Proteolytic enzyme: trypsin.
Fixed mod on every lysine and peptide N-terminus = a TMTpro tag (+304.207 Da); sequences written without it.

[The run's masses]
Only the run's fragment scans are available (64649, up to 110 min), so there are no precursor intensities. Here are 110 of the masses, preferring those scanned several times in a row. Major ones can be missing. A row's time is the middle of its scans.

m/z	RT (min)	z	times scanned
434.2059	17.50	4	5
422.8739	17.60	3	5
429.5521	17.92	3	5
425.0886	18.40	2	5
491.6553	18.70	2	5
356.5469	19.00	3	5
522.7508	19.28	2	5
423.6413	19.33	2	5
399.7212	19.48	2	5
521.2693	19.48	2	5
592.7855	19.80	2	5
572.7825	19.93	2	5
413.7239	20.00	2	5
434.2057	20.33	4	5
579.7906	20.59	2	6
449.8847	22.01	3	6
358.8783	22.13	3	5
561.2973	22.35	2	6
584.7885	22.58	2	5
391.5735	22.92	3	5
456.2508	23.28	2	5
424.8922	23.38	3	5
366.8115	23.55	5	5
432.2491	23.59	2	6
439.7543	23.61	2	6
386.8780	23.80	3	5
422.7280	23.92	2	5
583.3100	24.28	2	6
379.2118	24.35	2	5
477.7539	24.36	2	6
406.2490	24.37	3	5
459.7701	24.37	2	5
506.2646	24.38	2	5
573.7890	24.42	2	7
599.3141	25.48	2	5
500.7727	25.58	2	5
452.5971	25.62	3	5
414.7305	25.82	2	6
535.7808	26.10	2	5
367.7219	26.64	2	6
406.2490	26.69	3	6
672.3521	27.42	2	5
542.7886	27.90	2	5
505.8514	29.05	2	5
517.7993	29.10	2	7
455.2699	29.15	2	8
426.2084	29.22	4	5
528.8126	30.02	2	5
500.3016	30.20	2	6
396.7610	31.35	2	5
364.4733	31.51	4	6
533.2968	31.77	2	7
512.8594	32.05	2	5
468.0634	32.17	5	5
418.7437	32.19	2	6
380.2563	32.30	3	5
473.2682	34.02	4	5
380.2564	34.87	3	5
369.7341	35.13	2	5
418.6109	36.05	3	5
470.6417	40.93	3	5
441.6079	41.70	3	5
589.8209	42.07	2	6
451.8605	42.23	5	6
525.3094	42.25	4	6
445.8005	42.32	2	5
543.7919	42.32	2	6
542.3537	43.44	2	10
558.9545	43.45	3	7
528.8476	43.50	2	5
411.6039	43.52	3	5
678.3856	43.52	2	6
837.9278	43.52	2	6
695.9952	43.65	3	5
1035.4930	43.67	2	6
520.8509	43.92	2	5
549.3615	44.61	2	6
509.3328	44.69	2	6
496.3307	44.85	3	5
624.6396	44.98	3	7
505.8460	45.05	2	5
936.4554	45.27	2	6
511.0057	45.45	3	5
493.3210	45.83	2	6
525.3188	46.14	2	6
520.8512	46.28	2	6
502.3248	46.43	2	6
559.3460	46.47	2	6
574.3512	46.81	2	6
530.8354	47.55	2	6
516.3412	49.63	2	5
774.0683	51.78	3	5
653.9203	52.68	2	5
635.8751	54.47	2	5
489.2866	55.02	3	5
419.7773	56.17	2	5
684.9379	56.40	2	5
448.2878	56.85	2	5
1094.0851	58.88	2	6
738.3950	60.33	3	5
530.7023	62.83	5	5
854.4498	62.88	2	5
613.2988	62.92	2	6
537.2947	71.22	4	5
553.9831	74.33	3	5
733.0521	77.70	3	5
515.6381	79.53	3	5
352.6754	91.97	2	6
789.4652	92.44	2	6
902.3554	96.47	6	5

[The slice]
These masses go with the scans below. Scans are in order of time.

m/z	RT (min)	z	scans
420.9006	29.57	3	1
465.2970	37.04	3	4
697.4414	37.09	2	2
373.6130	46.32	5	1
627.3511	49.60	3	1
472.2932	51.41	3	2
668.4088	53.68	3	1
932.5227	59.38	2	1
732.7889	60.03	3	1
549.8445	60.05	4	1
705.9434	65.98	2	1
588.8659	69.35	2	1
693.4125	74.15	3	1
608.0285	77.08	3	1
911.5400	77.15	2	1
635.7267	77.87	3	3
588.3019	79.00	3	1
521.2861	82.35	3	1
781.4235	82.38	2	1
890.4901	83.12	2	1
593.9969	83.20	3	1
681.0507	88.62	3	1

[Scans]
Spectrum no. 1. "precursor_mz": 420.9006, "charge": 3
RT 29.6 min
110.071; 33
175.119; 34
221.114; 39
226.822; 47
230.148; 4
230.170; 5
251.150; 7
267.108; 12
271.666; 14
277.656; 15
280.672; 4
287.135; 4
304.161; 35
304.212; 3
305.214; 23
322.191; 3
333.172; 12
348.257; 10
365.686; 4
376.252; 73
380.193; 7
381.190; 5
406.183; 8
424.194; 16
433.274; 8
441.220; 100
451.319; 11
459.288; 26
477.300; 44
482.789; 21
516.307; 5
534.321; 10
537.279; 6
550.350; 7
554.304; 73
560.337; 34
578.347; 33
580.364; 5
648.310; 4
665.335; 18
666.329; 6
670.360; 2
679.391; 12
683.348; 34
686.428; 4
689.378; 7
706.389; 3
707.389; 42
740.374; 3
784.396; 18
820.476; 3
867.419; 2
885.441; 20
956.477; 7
Peak annotations:
  175.119 y1
  304.161 y2
  441.220 y3
  221.114 y3^2
  554.304 y4
  277.656 y4^2
  683.348 y5
  784.396 y6
  885.441 y7
  376.252 b1
  477.300 b2
  578.347 b3
  707.389 b4
  820.476 b5
  287.135 y2-NH3
  424.194 y3-NH3
  537.279 y4-NH3
  665.335 y5-H2O
  333.172 y5-H2O^2
  459.288 b2-H2O
  560.337 b3-H2O
  689.378 b4-H2O
  348.257 a1
  550.350 a3
  679.391 a4
  251.150 internal-LH
  267.108 internal-HE
  380.193 internal-ELH
  110.071 immonium H
  305.214 intact tag
Ranked matches:
#1 ATTELHER - secure

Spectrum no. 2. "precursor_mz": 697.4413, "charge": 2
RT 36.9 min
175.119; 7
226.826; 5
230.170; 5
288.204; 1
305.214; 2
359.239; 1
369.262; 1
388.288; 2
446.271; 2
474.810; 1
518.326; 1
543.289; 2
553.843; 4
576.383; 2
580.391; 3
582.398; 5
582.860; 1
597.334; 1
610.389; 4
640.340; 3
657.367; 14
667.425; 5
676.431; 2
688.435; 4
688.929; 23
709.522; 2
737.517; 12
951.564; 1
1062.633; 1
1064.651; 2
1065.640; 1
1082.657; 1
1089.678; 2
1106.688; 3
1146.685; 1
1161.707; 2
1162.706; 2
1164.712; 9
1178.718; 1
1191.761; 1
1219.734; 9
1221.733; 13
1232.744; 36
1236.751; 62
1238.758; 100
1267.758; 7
Peak annotations:
  175.119 y1
  288.204 y2
  359.239 y3
  446.271 y4
  657.367 y6
  737.517 b1
  518.326 b4^2
  1106.688 b5
  553.843 b5^2
  610.389 b6^2
  543.289 y5-NH3
  640.340 y6-NH3
  709.522 a1
  688.435 precursor-H2O^2
  688.929 precursor-NH3^2
  305.214 intact tag
Ranked matches:
#1 KPNSALR - probable

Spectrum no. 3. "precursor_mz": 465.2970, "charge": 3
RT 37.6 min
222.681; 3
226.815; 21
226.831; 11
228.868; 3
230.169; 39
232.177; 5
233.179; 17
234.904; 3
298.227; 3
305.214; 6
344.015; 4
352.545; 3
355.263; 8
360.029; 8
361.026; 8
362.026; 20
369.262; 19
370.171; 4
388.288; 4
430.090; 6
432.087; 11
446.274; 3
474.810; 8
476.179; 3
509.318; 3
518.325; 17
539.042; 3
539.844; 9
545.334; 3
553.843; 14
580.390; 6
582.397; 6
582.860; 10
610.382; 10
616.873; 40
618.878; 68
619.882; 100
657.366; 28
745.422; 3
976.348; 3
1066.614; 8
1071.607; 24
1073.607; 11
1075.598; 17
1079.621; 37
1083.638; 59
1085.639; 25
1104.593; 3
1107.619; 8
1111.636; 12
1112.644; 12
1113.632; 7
The same neutral mass as scan 2, at another charge. Shared peaks include scan 2's b4^2, b5^2, b6^2, y4 and y6.
Peak annotations:
  446.274 y4
  657.366 y6
  369.262 b1^2
  474.810 b3^2
  518.325 b4^2
  553.843 b5^2
  610.382 b6^2
  509.318 b4-H2O^2
  545.334 b5-NH3^2
  305.214 intact tag
Ranked matches:
#1 KPNSALR - probable

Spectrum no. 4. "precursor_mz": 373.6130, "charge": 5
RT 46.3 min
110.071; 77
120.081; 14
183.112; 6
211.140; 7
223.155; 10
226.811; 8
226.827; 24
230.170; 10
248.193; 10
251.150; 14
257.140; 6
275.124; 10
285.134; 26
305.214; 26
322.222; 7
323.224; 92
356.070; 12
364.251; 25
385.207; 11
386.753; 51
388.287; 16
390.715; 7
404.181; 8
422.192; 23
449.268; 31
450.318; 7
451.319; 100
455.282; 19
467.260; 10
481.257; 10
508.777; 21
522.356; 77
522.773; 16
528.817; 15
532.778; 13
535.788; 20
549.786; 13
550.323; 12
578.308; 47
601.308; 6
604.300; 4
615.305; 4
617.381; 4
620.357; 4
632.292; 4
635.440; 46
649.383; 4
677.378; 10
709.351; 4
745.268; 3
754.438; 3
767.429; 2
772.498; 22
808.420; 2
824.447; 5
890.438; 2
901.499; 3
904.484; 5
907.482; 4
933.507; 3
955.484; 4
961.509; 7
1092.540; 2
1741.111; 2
Peak annotations:
  451.319 y1
  522.356 y2
  635.440 y3
  772.498 y4
  386.753 y4^2
  455.282 y5^2
  528.817 y6^2
  709.351 b4
  808.420 b5
  955.484 b6
  1092.540 b7
  615.305 b8^2
  677.378 y9-H2O^2
  223.155 internal-HL-CO
  251.150 internal-HL
  257.140 internal-FH-CO
  275.124 internal-HH
  285.134 internal-FH
  422.192 internal-FHH
  110.071 immonium H
  120.081 immonium F
  305.214 intact tag
Ranked matches:
#1 MGSEVFHHLAK - secure

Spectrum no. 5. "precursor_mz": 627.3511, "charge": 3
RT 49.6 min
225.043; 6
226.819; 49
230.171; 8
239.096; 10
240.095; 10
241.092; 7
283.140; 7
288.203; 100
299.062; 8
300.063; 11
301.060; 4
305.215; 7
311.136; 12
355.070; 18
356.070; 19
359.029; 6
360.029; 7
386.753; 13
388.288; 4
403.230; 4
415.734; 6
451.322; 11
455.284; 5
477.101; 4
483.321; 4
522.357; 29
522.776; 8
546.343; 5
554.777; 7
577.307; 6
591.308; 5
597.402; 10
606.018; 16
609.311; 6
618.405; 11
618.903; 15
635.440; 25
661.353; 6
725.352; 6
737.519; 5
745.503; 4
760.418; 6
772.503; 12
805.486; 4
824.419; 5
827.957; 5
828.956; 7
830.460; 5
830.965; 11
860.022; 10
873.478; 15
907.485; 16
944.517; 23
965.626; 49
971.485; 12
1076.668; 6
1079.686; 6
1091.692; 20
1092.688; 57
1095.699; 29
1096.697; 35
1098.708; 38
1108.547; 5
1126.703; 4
Against scan 4, this peptide measures about 16.00 Da heavier. The peaks in common include scan 4's y1, y2, y3, y4, y4^2 and y5^2. Moved by the same mass: scan 4's b4 to 725.352, b5 to 824.419, b6 to 971.485, b7 to 1108.547.
Peak annotations:
  451.322 y1
  522.357 y2
  635.440 y3
  772.503 y4
  386.753 y4^2
  455.284 y5^2
  725.352 b4
  824.419 b5
  971.485 b6
  1108.547 b7
  554.777 b7^2
  661.353 b4-CH4SO
  760.418 b5-CH4SO
  907.485 b6-CH4SO
  606.018 precursor-CH4SO^3
  305.215 intact tag
Ranked matches:
#1 M(ox)GSEVFHHLAK - secure

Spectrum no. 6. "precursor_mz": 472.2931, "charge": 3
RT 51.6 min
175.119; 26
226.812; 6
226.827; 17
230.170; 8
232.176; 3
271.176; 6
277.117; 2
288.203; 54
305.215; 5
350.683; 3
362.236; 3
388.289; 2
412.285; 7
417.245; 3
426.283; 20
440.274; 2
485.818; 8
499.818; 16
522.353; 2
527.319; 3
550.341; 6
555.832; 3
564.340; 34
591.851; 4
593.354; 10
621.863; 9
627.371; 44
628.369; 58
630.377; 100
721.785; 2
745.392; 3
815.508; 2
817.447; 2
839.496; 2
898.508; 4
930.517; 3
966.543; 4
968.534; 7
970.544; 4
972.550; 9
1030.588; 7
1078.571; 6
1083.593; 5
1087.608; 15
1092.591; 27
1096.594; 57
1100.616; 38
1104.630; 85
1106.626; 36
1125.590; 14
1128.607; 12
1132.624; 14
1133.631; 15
Peak annotations:
  175.119 y1
  288.203 y2
  417.245 y3
  527.319 y6^2
  362.236 b1
  426.283 b3^2
  499.818 b4^2
  564.340 b5^2
  271.176 y2-NH3
  305.215 intact tag
Ranked matches:
#1 GGKFELR - probable

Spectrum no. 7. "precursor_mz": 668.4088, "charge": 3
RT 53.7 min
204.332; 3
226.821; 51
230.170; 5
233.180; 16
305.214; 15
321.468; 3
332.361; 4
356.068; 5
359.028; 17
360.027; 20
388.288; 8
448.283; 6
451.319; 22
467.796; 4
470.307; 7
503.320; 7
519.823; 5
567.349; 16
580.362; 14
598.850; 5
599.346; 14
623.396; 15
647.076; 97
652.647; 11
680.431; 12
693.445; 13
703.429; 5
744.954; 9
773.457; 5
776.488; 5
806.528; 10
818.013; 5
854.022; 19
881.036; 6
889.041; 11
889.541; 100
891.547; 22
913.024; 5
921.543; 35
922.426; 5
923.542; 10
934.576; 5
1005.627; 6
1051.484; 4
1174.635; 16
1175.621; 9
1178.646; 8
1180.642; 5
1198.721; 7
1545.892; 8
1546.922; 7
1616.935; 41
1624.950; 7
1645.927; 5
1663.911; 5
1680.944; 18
Peak annotations:
  451.319 y1
  580.362 y2
  693.445 y3
  806.528 y4
  467.796 y5^2
  1005.627 y6
  503.320 y6^2
  776.488 y8^2
  599.346 b5^2
  703.429 b7-H2O^2
  647.076 precursor-CH4SO^3
  305.214 intact tag
Ranked matches:
#1 M(ox)NKAQLIEK - probable

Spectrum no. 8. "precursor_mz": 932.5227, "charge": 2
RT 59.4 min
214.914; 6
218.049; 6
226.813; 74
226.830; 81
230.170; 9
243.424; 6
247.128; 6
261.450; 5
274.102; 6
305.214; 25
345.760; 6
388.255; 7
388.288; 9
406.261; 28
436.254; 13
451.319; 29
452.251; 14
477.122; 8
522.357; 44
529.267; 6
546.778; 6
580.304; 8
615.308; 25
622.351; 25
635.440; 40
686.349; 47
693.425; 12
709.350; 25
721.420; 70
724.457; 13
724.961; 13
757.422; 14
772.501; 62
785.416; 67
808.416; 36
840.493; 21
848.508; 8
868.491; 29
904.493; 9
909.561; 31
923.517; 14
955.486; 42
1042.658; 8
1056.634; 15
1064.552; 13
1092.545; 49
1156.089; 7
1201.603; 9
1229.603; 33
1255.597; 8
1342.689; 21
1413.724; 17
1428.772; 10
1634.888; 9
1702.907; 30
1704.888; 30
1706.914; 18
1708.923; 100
Same neutral mass as scan 4, in a different charge state, but 13 min later. The peaks in common include that scan's b5, b6, b7, b8^2, y1, y2, y3 and y4.
Peak annotations:
  451.319 y1
  522.357 y2
  635.440 y3
  772.501 y4
  909.561 y5
  1056.634 y6
  1428.772 y10
  436.254 b1
  580.304 b3
  709.350 b4
  808.416 b5
  955.486 b6
  1092.545 b7
  546.778 b7^2
  1229.603 b8
  615.308 b8^2
  1342.689 b9
  1413.724 b10
  1064.552 a7
  1201.603 a8
  923.517 precursor-H2O^2
  274.102 internal-GSE
  305.214 intact tag
Ranked matches:
#1 MGSEVFHHLAK - secure

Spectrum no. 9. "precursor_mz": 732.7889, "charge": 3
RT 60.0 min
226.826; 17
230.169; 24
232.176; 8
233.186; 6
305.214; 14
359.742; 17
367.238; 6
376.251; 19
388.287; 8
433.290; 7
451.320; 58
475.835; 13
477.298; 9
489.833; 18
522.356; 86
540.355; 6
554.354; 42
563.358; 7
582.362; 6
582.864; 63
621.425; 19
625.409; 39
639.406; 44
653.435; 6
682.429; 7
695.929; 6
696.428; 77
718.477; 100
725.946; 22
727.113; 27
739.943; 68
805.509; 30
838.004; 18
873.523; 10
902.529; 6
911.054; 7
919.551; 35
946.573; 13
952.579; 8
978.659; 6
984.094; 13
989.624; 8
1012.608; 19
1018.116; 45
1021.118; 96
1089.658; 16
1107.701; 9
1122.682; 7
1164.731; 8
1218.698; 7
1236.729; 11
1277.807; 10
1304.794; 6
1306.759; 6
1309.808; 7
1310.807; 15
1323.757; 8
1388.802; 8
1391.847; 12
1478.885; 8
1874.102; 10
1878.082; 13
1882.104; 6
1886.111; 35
Peak annotations:
  451.320 y1
  522.356 y2
  621.425 y3
  718.477 y4
  359.742 y4^2
  805.509 y5
  919.551 y6
  1089.658 y8
  1218.698 y9
  1388.802 y11
  911.054 y12^2
  376.251 b1
  433.290 b3^2
  978.659 b4
  489.833 b4^2
  1107.701 b5
  554.354 b5^2
  1164.731 b6
  582.864 b6^2
  1277.807 b7
  639.406 b7^2
  1391.847 b8
  696.428 b8^2
  1478.885 b9
  739.943 b9^2
  838.004 b11^2
  873.523 b12^2
  902.529 y6-NH3
  727.113 precursor-NH3^3
  305.214 intact tag
Ranked matches:
#1 AKGLEGINSPVAK - secure

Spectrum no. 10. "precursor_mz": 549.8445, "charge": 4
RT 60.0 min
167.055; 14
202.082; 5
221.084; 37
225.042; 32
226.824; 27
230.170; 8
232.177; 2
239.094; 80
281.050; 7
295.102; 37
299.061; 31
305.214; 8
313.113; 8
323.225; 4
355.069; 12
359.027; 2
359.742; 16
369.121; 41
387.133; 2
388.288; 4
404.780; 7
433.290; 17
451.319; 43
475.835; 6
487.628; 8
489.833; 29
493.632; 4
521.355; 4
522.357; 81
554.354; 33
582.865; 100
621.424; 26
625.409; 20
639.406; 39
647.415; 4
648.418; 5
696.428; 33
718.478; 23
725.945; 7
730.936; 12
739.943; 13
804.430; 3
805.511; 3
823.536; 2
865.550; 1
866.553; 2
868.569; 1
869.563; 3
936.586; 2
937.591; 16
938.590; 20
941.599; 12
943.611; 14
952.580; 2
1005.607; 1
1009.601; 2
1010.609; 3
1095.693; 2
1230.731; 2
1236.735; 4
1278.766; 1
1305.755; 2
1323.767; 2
Same neutral mass as scan 9, at another charge and at about the same time. Shared peaks include that scan's b8^2, b9^2, y1, y2, y3, y4, y4^2 and y5.
Peak annotations:
  451.319 y1
  522.357 y2
  621.424 y3
  718.478 y4
  359.742 y4^2
  805.511 y5
  404.780 b2^2
  433.290 b3^2
  489.833 b4^2
  554.354 b5^2
  582.865 b6^2
  639.406 b7^2
  696.428 b8^2
  739.943 b9^2
  730.936 b9-H2O^2
  202.082 internal-NS
  305.214 intact tag
Ranked matches:
#1 AKGLEGINSPVAK - secure

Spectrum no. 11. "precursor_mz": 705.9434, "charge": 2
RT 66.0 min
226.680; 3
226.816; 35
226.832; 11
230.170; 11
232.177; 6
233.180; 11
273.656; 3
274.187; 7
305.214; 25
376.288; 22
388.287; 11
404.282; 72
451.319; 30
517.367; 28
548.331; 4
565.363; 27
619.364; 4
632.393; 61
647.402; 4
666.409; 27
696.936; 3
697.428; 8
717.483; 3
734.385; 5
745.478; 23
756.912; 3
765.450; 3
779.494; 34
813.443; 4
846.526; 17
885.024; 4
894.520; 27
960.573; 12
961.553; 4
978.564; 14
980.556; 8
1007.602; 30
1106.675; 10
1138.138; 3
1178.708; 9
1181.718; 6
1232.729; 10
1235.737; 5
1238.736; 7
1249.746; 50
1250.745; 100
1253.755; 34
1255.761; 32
Peak annotations:
  451.319 y1
  565.363 y2
  666.409 y3
  779.494 y4
  894.520 y5
  1007.602 y6
  404.282 b1
  517.367 b2
  632.393 b3
  745.478 b4
  846.526 b5
  960.573 b6
  548.331 y2-NH3
  376.288 a1
  717.483 a4
  696.936 precursor-H2O^2
  697.428 precursor-NH3^2
  305.214 intact tag
Ranked matches:
#1 VIDLTNK - probable
#2 VLDLTNK - outside chance

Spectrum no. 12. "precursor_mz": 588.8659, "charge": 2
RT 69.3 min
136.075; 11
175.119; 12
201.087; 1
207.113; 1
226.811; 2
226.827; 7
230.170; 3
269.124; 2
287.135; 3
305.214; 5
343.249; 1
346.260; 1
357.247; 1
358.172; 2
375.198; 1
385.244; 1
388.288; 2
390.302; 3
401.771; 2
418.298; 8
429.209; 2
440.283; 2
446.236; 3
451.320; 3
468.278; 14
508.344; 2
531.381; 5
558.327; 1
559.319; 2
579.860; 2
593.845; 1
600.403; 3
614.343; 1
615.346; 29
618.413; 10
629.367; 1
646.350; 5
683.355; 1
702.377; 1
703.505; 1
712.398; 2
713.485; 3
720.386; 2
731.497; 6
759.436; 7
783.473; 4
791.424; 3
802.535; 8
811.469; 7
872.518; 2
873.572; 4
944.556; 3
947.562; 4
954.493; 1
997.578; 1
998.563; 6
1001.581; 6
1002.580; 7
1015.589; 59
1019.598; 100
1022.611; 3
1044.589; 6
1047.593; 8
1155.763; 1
Peak annotations:
  175.119 y1
  375.198 y3
  446.236 y4
  559.319 y5
  646.350 y6
  759.436 y7
  418.298 b1
  531.381 b2
  618.413 b3
  731.497 b4
  802.535 b5
  873.572 b6
  287.135 y2-NH3
  358.172 y3-NH3
  429.209 y4-NH3
  600.403 b3-H2O
  713.485 b4-H2O
  390.302 a1
  703.505 a4
  579.860 precursor-H2O^2
  385.244 internal-LSIA
  305.214 intact tag
Ranked matches:
#1 LLSIAAER - secure

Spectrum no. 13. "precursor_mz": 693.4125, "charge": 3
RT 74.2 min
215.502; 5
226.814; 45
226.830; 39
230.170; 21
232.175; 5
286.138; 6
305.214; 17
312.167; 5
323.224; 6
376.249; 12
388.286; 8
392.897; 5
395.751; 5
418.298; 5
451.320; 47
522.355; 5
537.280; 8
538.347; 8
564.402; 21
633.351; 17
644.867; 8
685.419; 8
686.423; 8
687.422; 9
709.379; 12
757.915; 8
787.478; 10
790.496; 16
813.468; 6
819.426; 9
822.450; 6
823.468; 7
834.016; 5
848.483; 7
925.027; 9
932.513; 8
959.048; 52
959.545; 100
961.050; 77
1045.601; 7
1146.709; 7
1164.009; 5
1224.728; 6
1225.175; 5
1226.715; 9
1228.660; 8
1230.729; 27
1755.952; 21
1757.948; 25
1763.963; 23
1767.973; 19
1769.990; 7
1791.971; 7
Peak annotations:
  451.320 y1
  564.402 y2
  790.496 y4
  395.751 y4^2
  1146.709 y7
  787.478 y10^2
  376.249 b1
  633.351 b3
  819.426 b4
  932.513 b5
  1045.601 b6
  644.867 b8^2
  757.915 b10^2
  305.214 intact tag
Ranked matches:
#1 AEQWLLSRPEIK - secure

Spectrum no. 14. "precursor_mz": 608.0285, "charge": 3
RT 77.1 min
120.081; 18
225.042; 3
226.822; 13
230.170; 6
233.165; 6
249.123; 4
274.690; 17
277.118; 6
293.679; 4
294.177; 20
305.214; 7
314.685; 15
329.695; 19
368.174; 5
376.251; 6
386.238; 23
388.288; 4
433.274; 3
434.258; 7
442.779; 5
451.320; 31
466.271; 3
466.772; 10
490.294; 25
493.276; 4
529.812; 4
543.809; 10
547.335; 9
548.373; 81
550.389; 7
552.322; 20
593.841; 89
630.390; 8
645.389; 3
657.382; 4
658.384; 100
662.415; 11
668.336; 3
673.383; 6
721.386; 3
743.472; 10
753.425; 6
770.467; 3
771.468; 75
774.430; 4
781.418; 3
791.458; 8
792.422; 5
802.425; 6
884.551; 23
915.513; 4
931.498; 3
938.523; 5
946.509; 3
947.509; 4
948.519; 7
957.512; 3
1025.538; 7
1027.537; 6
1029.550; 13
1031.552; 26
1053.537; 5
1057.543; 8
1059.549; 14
Peak annotations:
  451.320 y1
  548.373 y2
  274.690 y2^2
  662.415 y3
  791.458 y4
  938.523 y5
  376.251 b1
  433.274 b2
  490.294 b3
  658.384 b5
  771.468 b6
  884.551 b7
  645.389 y3-NH3
  774.430 y4-NH3
  630.390 a5
  743.472 a6
  249.123 internal-FE-CO
  277.118 internal-FE
  120.081 immonium F
  305.214 intact tag
Ranked matches:
#1 AGGPALLFENPK - secure

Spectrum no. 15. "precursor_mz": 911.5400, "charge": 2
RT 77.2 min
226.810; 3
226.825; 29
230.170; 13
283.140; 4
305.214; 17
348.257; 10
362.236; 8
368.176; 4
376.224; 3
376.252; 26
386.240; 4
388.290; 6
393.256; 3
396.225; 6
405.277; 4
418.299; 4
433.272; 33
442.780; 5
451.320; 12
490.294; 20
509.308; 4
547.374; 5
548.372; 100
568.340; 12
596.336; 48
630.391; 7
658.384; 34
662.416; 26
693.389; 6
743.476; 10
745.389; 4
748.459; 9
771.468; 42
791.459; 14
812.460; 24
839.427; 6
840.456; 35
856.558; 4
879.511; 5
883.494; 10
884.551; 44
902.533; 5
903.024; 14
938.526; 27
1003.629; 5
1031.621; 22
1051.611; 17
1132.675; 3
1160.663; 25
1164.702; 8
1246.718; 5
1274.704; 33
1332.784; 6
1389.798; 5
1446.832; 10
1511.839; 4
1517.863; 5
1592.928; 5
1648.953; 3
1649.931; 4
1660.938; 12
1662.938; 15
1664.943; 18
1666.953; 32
The same neutral mass as scan 14, in a different charge state and at about the same time. Shared peaks include scan 14's b5, b6, b7, y1, y2, y3, y4 and y5.
Peak annotations:
  451.320 y1
  548.372 y2
  662.416 y3
  791.459 y4
  938.526 y5
  1051.611 y6
  1164.702 y7
  1332.784 y9
  1389.798 y10
  1446.832 y11
  376.252 b1
  433.272 b2
  490.294 b3
  658.384 b5
  771.468 b6
  884.551 b7
  1031.621 b8
  1160.663 b9
  1274.704 b10
  348.257 a1
  405.277 a2
  630.391 a5
  743.476 a6
  856.558 a7
  1003.629 a8
  1132.675 a9
  1246.718 a10
  902.533 precursor-H2O^2
  903.024 precursor-NH3^2
  283.140 internal-GGPA
  305.214 intact tag
Ranked matches:
#1 AGGPALLFENPK - secure

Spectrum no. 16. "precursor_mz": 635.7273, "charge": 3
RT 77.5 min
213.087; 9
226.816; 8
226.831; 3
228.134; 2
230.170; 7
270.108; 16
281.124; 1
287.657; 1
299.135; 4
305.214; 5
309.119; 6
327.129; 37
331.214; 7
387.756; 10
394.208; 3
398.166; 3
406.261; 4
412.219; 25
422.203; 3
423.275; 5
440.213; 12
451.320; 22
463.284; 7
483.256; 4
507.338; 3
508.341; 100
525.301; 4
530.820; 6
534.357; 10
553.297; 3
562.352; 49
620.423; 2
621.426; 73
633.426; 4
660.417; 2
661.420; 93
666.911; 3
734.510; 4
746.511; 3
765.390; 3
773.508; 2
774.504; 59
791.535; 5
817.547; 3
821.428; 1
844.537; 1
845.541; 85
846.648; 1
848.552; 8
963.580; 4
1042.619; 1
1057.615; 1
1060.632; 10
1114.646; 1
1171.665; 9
Peak annotations:
  451.320 y1
  508.341 y2
  621.426 y3
  734.510 y4
  791.535 y5
  848.552 y6
  963.580 y7
  1060.632 y8
  530.820 y8^2
  406.261 b1
  463.284 b2
  562.352 b3
  661.420 b4
  774.504 b5
  845.541 b6
  1057.615 b8
  1114.646 b9
  1171.665 b10
  387.756 y5-NH3^2
  1042.619 y8-H2O
  534.357 a3
  633.426 a4
  746.511 a5
  817.547 a6
  213.087 internal-PD
  228.134 internal-GGI
  270.108 internal-PDG
  327.129 internal-PDGG
  440.213 internal-PDGGI
  553.297 internal-PDGGIL
  305.214 intact tag
Ranked matches:
#1 TGVVLAPDGGILGK - secure

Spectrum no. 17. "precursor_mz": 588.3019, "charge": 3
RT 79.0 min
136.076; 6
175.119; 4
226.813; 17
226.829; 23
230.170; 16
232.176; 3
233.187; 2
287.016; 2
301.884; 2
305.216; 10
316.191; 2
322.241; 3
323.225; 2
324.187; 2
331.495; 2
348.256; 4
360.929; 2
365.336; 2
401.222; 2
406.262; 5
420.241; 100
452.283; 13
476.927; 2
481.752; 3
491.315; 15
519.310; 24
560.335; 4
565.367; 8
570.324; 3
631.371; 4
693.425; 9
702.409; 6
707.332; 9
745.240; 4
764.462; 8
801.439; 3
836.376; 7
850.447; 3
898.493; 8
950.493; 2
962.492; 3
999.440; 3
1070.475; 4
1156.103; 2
Peak annotations:
  175.119 y1
  707.332 y6
  836.376 y7
  999.440 y8
  1070.475 y9
  452.283 b1
  565.367 b2
  693.425 b3
  764.462 b4
  136.076 immonium Y
  305.216 intact tag
Ranked matches:
#1 FLQAYEGNMMVR - secure

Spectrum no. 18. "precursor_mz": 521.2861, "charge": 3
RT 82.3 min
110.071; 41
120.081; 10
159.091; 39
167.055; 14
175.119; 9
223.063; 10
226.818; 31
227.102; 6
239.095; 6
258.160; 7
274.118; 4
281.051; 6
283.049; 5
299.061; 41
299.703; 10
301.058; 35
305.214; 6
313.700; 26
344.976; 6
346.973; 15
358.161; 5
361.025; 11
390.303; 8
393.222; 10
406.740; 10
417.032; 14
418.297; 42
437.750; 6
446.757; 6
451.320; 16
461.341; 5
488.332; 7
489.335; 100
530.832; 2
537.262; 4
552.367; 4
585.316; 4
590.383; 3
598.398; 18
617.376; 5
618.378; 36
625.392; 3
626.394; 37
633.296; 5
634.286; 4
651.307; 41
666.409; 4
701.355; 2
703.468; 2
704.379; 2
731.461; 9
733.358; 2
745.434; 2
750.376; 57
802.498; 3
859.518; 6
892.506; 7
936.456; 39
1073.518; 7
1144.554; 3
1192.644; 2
Peak annotations:
  175.119 y1
  393.222 y3
  651.307 y5
  750.376 y6
  936.456 y7
  1073.518 y8
  537.262 y8^2
  1144.554 y9
  418.297 b1
  489.335 b2
  626.394 b3
  313.700 b3^2
  406.740 b4^2
  585.316 b7^2
  633.296 y5-H2O
  634.286 y5-NH3
  390.303 a1
  461.341 a2
  598.398 a3
  358.161 internal-VEE
  110.071 immonium H
  120.081 immonium F
  159.091 immonium W
  305.214 intact tag
Ranked matches:
#1 LAHWVEEFAR - secure
Probably co-isolated: IAELAGFSVPENTK/4 at m/z 521.80, with y1 451.320, y2 552.367, b3 618.378, y3 666.409, b4 731.461, b5 802.498, b6 859.518, y5 892.506

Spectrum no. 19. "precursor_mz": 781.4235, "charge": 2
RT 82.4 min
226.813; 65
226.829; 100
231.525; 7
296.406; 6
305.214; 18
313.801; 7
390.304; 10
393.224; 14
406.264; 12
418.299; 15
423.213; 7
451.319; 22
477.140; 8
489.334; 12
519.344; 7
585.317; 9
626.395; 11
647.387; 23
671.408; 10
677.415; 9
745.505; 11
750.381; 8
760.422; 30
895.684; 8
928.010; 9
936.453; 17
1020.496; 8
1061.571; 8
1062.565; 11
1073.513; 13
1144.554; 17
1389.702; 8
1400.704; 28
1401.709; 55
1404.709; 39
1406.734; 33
The same neutral mass as scan 18, at another charge and at about the same time. Recurring here: that scan's b2, b3, b7^2, y3, y6, y7, y8 and y9.
Peak annotations:
  393.224 y3
  750.381 y6
  936.453 y7
  1073.513 y8
  1144.554 y9
  418.299 b1
  489.334 b2
  626.395 b3
  585.317 b7^2
  390.304 a1
  305.214 intact tag
Ranked matches:
#1 LAHWVEEFAR - secure
Probably co-isolated: TIASFQQQLSDM(ox)GYK/3 at m/z 781.08, with y1 451.319, b2 519.344, y3 671.408, b4 677.415, y6 1020.496, y9 1389.702

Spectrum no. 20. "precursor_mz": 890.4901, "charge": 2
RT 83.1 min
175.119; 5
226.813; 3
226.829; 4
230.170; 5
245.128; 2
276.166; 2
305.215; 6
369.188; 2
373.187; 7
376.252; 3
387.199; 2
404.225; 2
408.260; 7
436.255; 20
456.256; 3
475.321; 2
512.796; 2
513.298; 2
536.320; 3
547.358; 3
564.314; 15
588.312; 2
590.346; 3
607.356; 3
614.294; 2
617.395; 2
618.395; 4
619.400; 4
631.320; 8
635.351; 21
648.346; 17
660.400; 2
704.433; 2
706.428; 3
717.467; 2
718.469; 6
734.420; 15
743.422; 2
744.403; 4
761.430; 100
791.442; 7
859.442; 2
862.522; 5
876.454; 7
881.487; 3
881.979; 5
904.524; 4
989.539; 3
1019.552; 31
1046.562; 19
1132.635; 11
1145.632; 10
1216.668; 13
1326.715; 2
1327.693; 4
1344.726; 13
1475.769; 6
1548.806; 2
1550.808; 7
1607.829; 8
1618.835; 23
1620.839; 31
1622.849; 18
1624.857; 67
Peak annotations:
  175.119 y1
  276.166 y2
  404.225 y3
  648.346 y5
  761.430 y6
  876.454 y7
  989.539 y8
  1046.562 y9
  1145.632 y10
  1216.668 y11
  1344.726 y12
  436.255 b1
  564.314 b2
  635.351 b3
  734.420 b4
  791.442 b5
  904.524 b6
  1019.552 b7
  1132.635 b8
  387.199 y3-NH3
  631.320 y5-NH3
  743.422 y6-H2O
  744.403 y6-NH3
  1326.715 y12-H2O
  1327.693 y12-NH3
  408.260 a1
  536.320 a2
  607.356 a3
  706.428 a4
  881.487 precursor-H2O^2
  881.979 precursor-NH3^2
  245.128 internal-PF
  373.187 internal-PFQ
  305.215 intact tag
Ranked matches:
#1 MQAVGLDLPFQTR - secure

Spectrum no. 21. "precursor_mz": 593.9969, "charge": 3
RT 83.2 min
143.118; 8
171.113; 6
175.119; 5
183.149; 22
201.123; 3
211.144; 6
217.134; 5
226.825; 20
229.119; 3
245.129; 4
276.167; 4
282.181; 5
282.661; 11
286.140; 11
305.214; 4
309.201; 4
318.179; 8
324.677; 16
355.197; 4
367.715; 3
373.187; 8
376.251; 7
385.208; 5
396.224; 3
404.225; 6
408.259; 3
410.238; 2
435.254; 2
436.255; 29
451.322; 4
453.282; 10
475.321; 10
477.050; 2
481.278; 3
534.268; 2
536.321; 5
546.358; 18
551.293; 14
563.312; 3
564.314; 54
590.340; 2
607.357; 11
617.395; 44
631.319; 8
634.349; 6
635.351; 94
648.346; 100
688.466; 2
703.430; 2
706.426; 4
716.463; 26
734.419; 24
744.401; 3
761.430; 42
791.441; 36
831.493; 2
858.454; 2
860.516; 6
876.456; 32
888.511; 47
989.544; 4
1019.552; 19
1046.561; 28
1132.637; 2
Same neutral mass as scan 20, in a different charge state and at about the same time. Shared peaks include that scan's y1, y2, y3, y5, y6, y7, y8 and y9.
Peak annotations:
  175.119 y1
  276.167 y2
  404.225 y3
  551.293 y4
  648.346 y5
  324.677 y5^2
  761.430 y6
  876.456 y7
  989.544 y8
  1046.561 y9
  436.255 b1
  564.314 b2
  635.351 b3
  734.419 b4
  791.441 b5
  1019.552 b7
  1132.637 b8
  534.268 y4-NH3
  631.319 y5-NH3
  744.401 y6-NH3
  858.454 y7-H2O
  408.259 a1
  536.321 a2
  607.357 a3
  706.426 a4
  143.118 internal-AV-CO
  171.113 internal-AV
  183.149 internal-LP-CO
  201.123 internal-LD-CO
  211.144 internal-LP
  217.134 internal-PF-CO
  229.119 internal-LD
  245.129 internal-PF
  286.140 internal-GLD
  373.187 internal-PFQ
  385.208 internal-VGLD
  305.214 intact tag
Ranked matches:
#1 MQAVGLDLPFQTR - secure

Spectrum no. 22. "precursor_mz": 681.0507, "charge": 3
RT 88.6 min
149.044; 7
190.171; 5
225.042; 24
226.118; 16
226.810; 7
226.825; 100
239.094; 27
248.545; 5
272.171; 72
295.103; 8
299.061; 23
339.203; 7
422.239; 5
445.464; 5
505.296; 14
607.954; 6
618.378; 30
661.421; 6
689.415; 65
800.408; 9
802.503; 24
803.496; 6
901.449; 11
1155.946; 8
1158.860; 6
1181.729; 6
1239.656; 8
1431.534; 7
Peak annotations:
  272.171 y2
  800.408 y6
  901.449 y7
  1239.656 y10
  505.296 b2
  618.378 b3
  689.415 b4
  802.503 b5
  661.421 a4
  226.118 internal-PQ
  339.203 internal-IPQ
Ranked matches:
#1 AELAIPQLTWLNDPR - secure

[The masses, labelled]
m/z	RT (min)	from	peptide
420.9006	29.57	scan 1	ATTELHER
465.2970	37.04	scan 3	KPNSALR
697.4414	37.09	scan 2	KPNSALR
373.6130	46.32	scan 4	MGSEVFHHLAK
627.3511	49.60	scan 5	M(ox)GSEVFHHLAK
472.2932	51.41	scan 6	GGKFELR
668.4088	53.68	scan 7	M(ox)NKAQLIEK
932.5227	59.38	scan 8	MGSEVFHHLAK
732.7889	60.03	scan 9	AKGLEGINSPVAK
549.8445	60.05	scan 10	AKGLEGINSPVAK
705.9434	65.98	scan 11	VIDLTNK
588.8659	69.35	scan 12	LLSIAAER
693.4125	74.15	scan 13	AEQWLLSRPEIK
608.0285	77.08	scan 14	AGGPALLFENPK
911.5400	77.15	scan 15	AGGPALLFENPK
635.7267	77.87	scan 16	TGVVLAPDGGILGK
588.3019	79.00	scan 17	FLQAYEGNMMVR
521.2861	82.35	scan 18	LAHWVEEFAR
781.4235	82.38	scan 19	LAHWVEEFAR
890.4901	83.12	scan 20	MQAVGLDLPFQTR
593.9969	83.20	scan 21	MQAVGLDLPFQTR
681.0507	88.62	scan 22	AELAIPQLTWLNDPR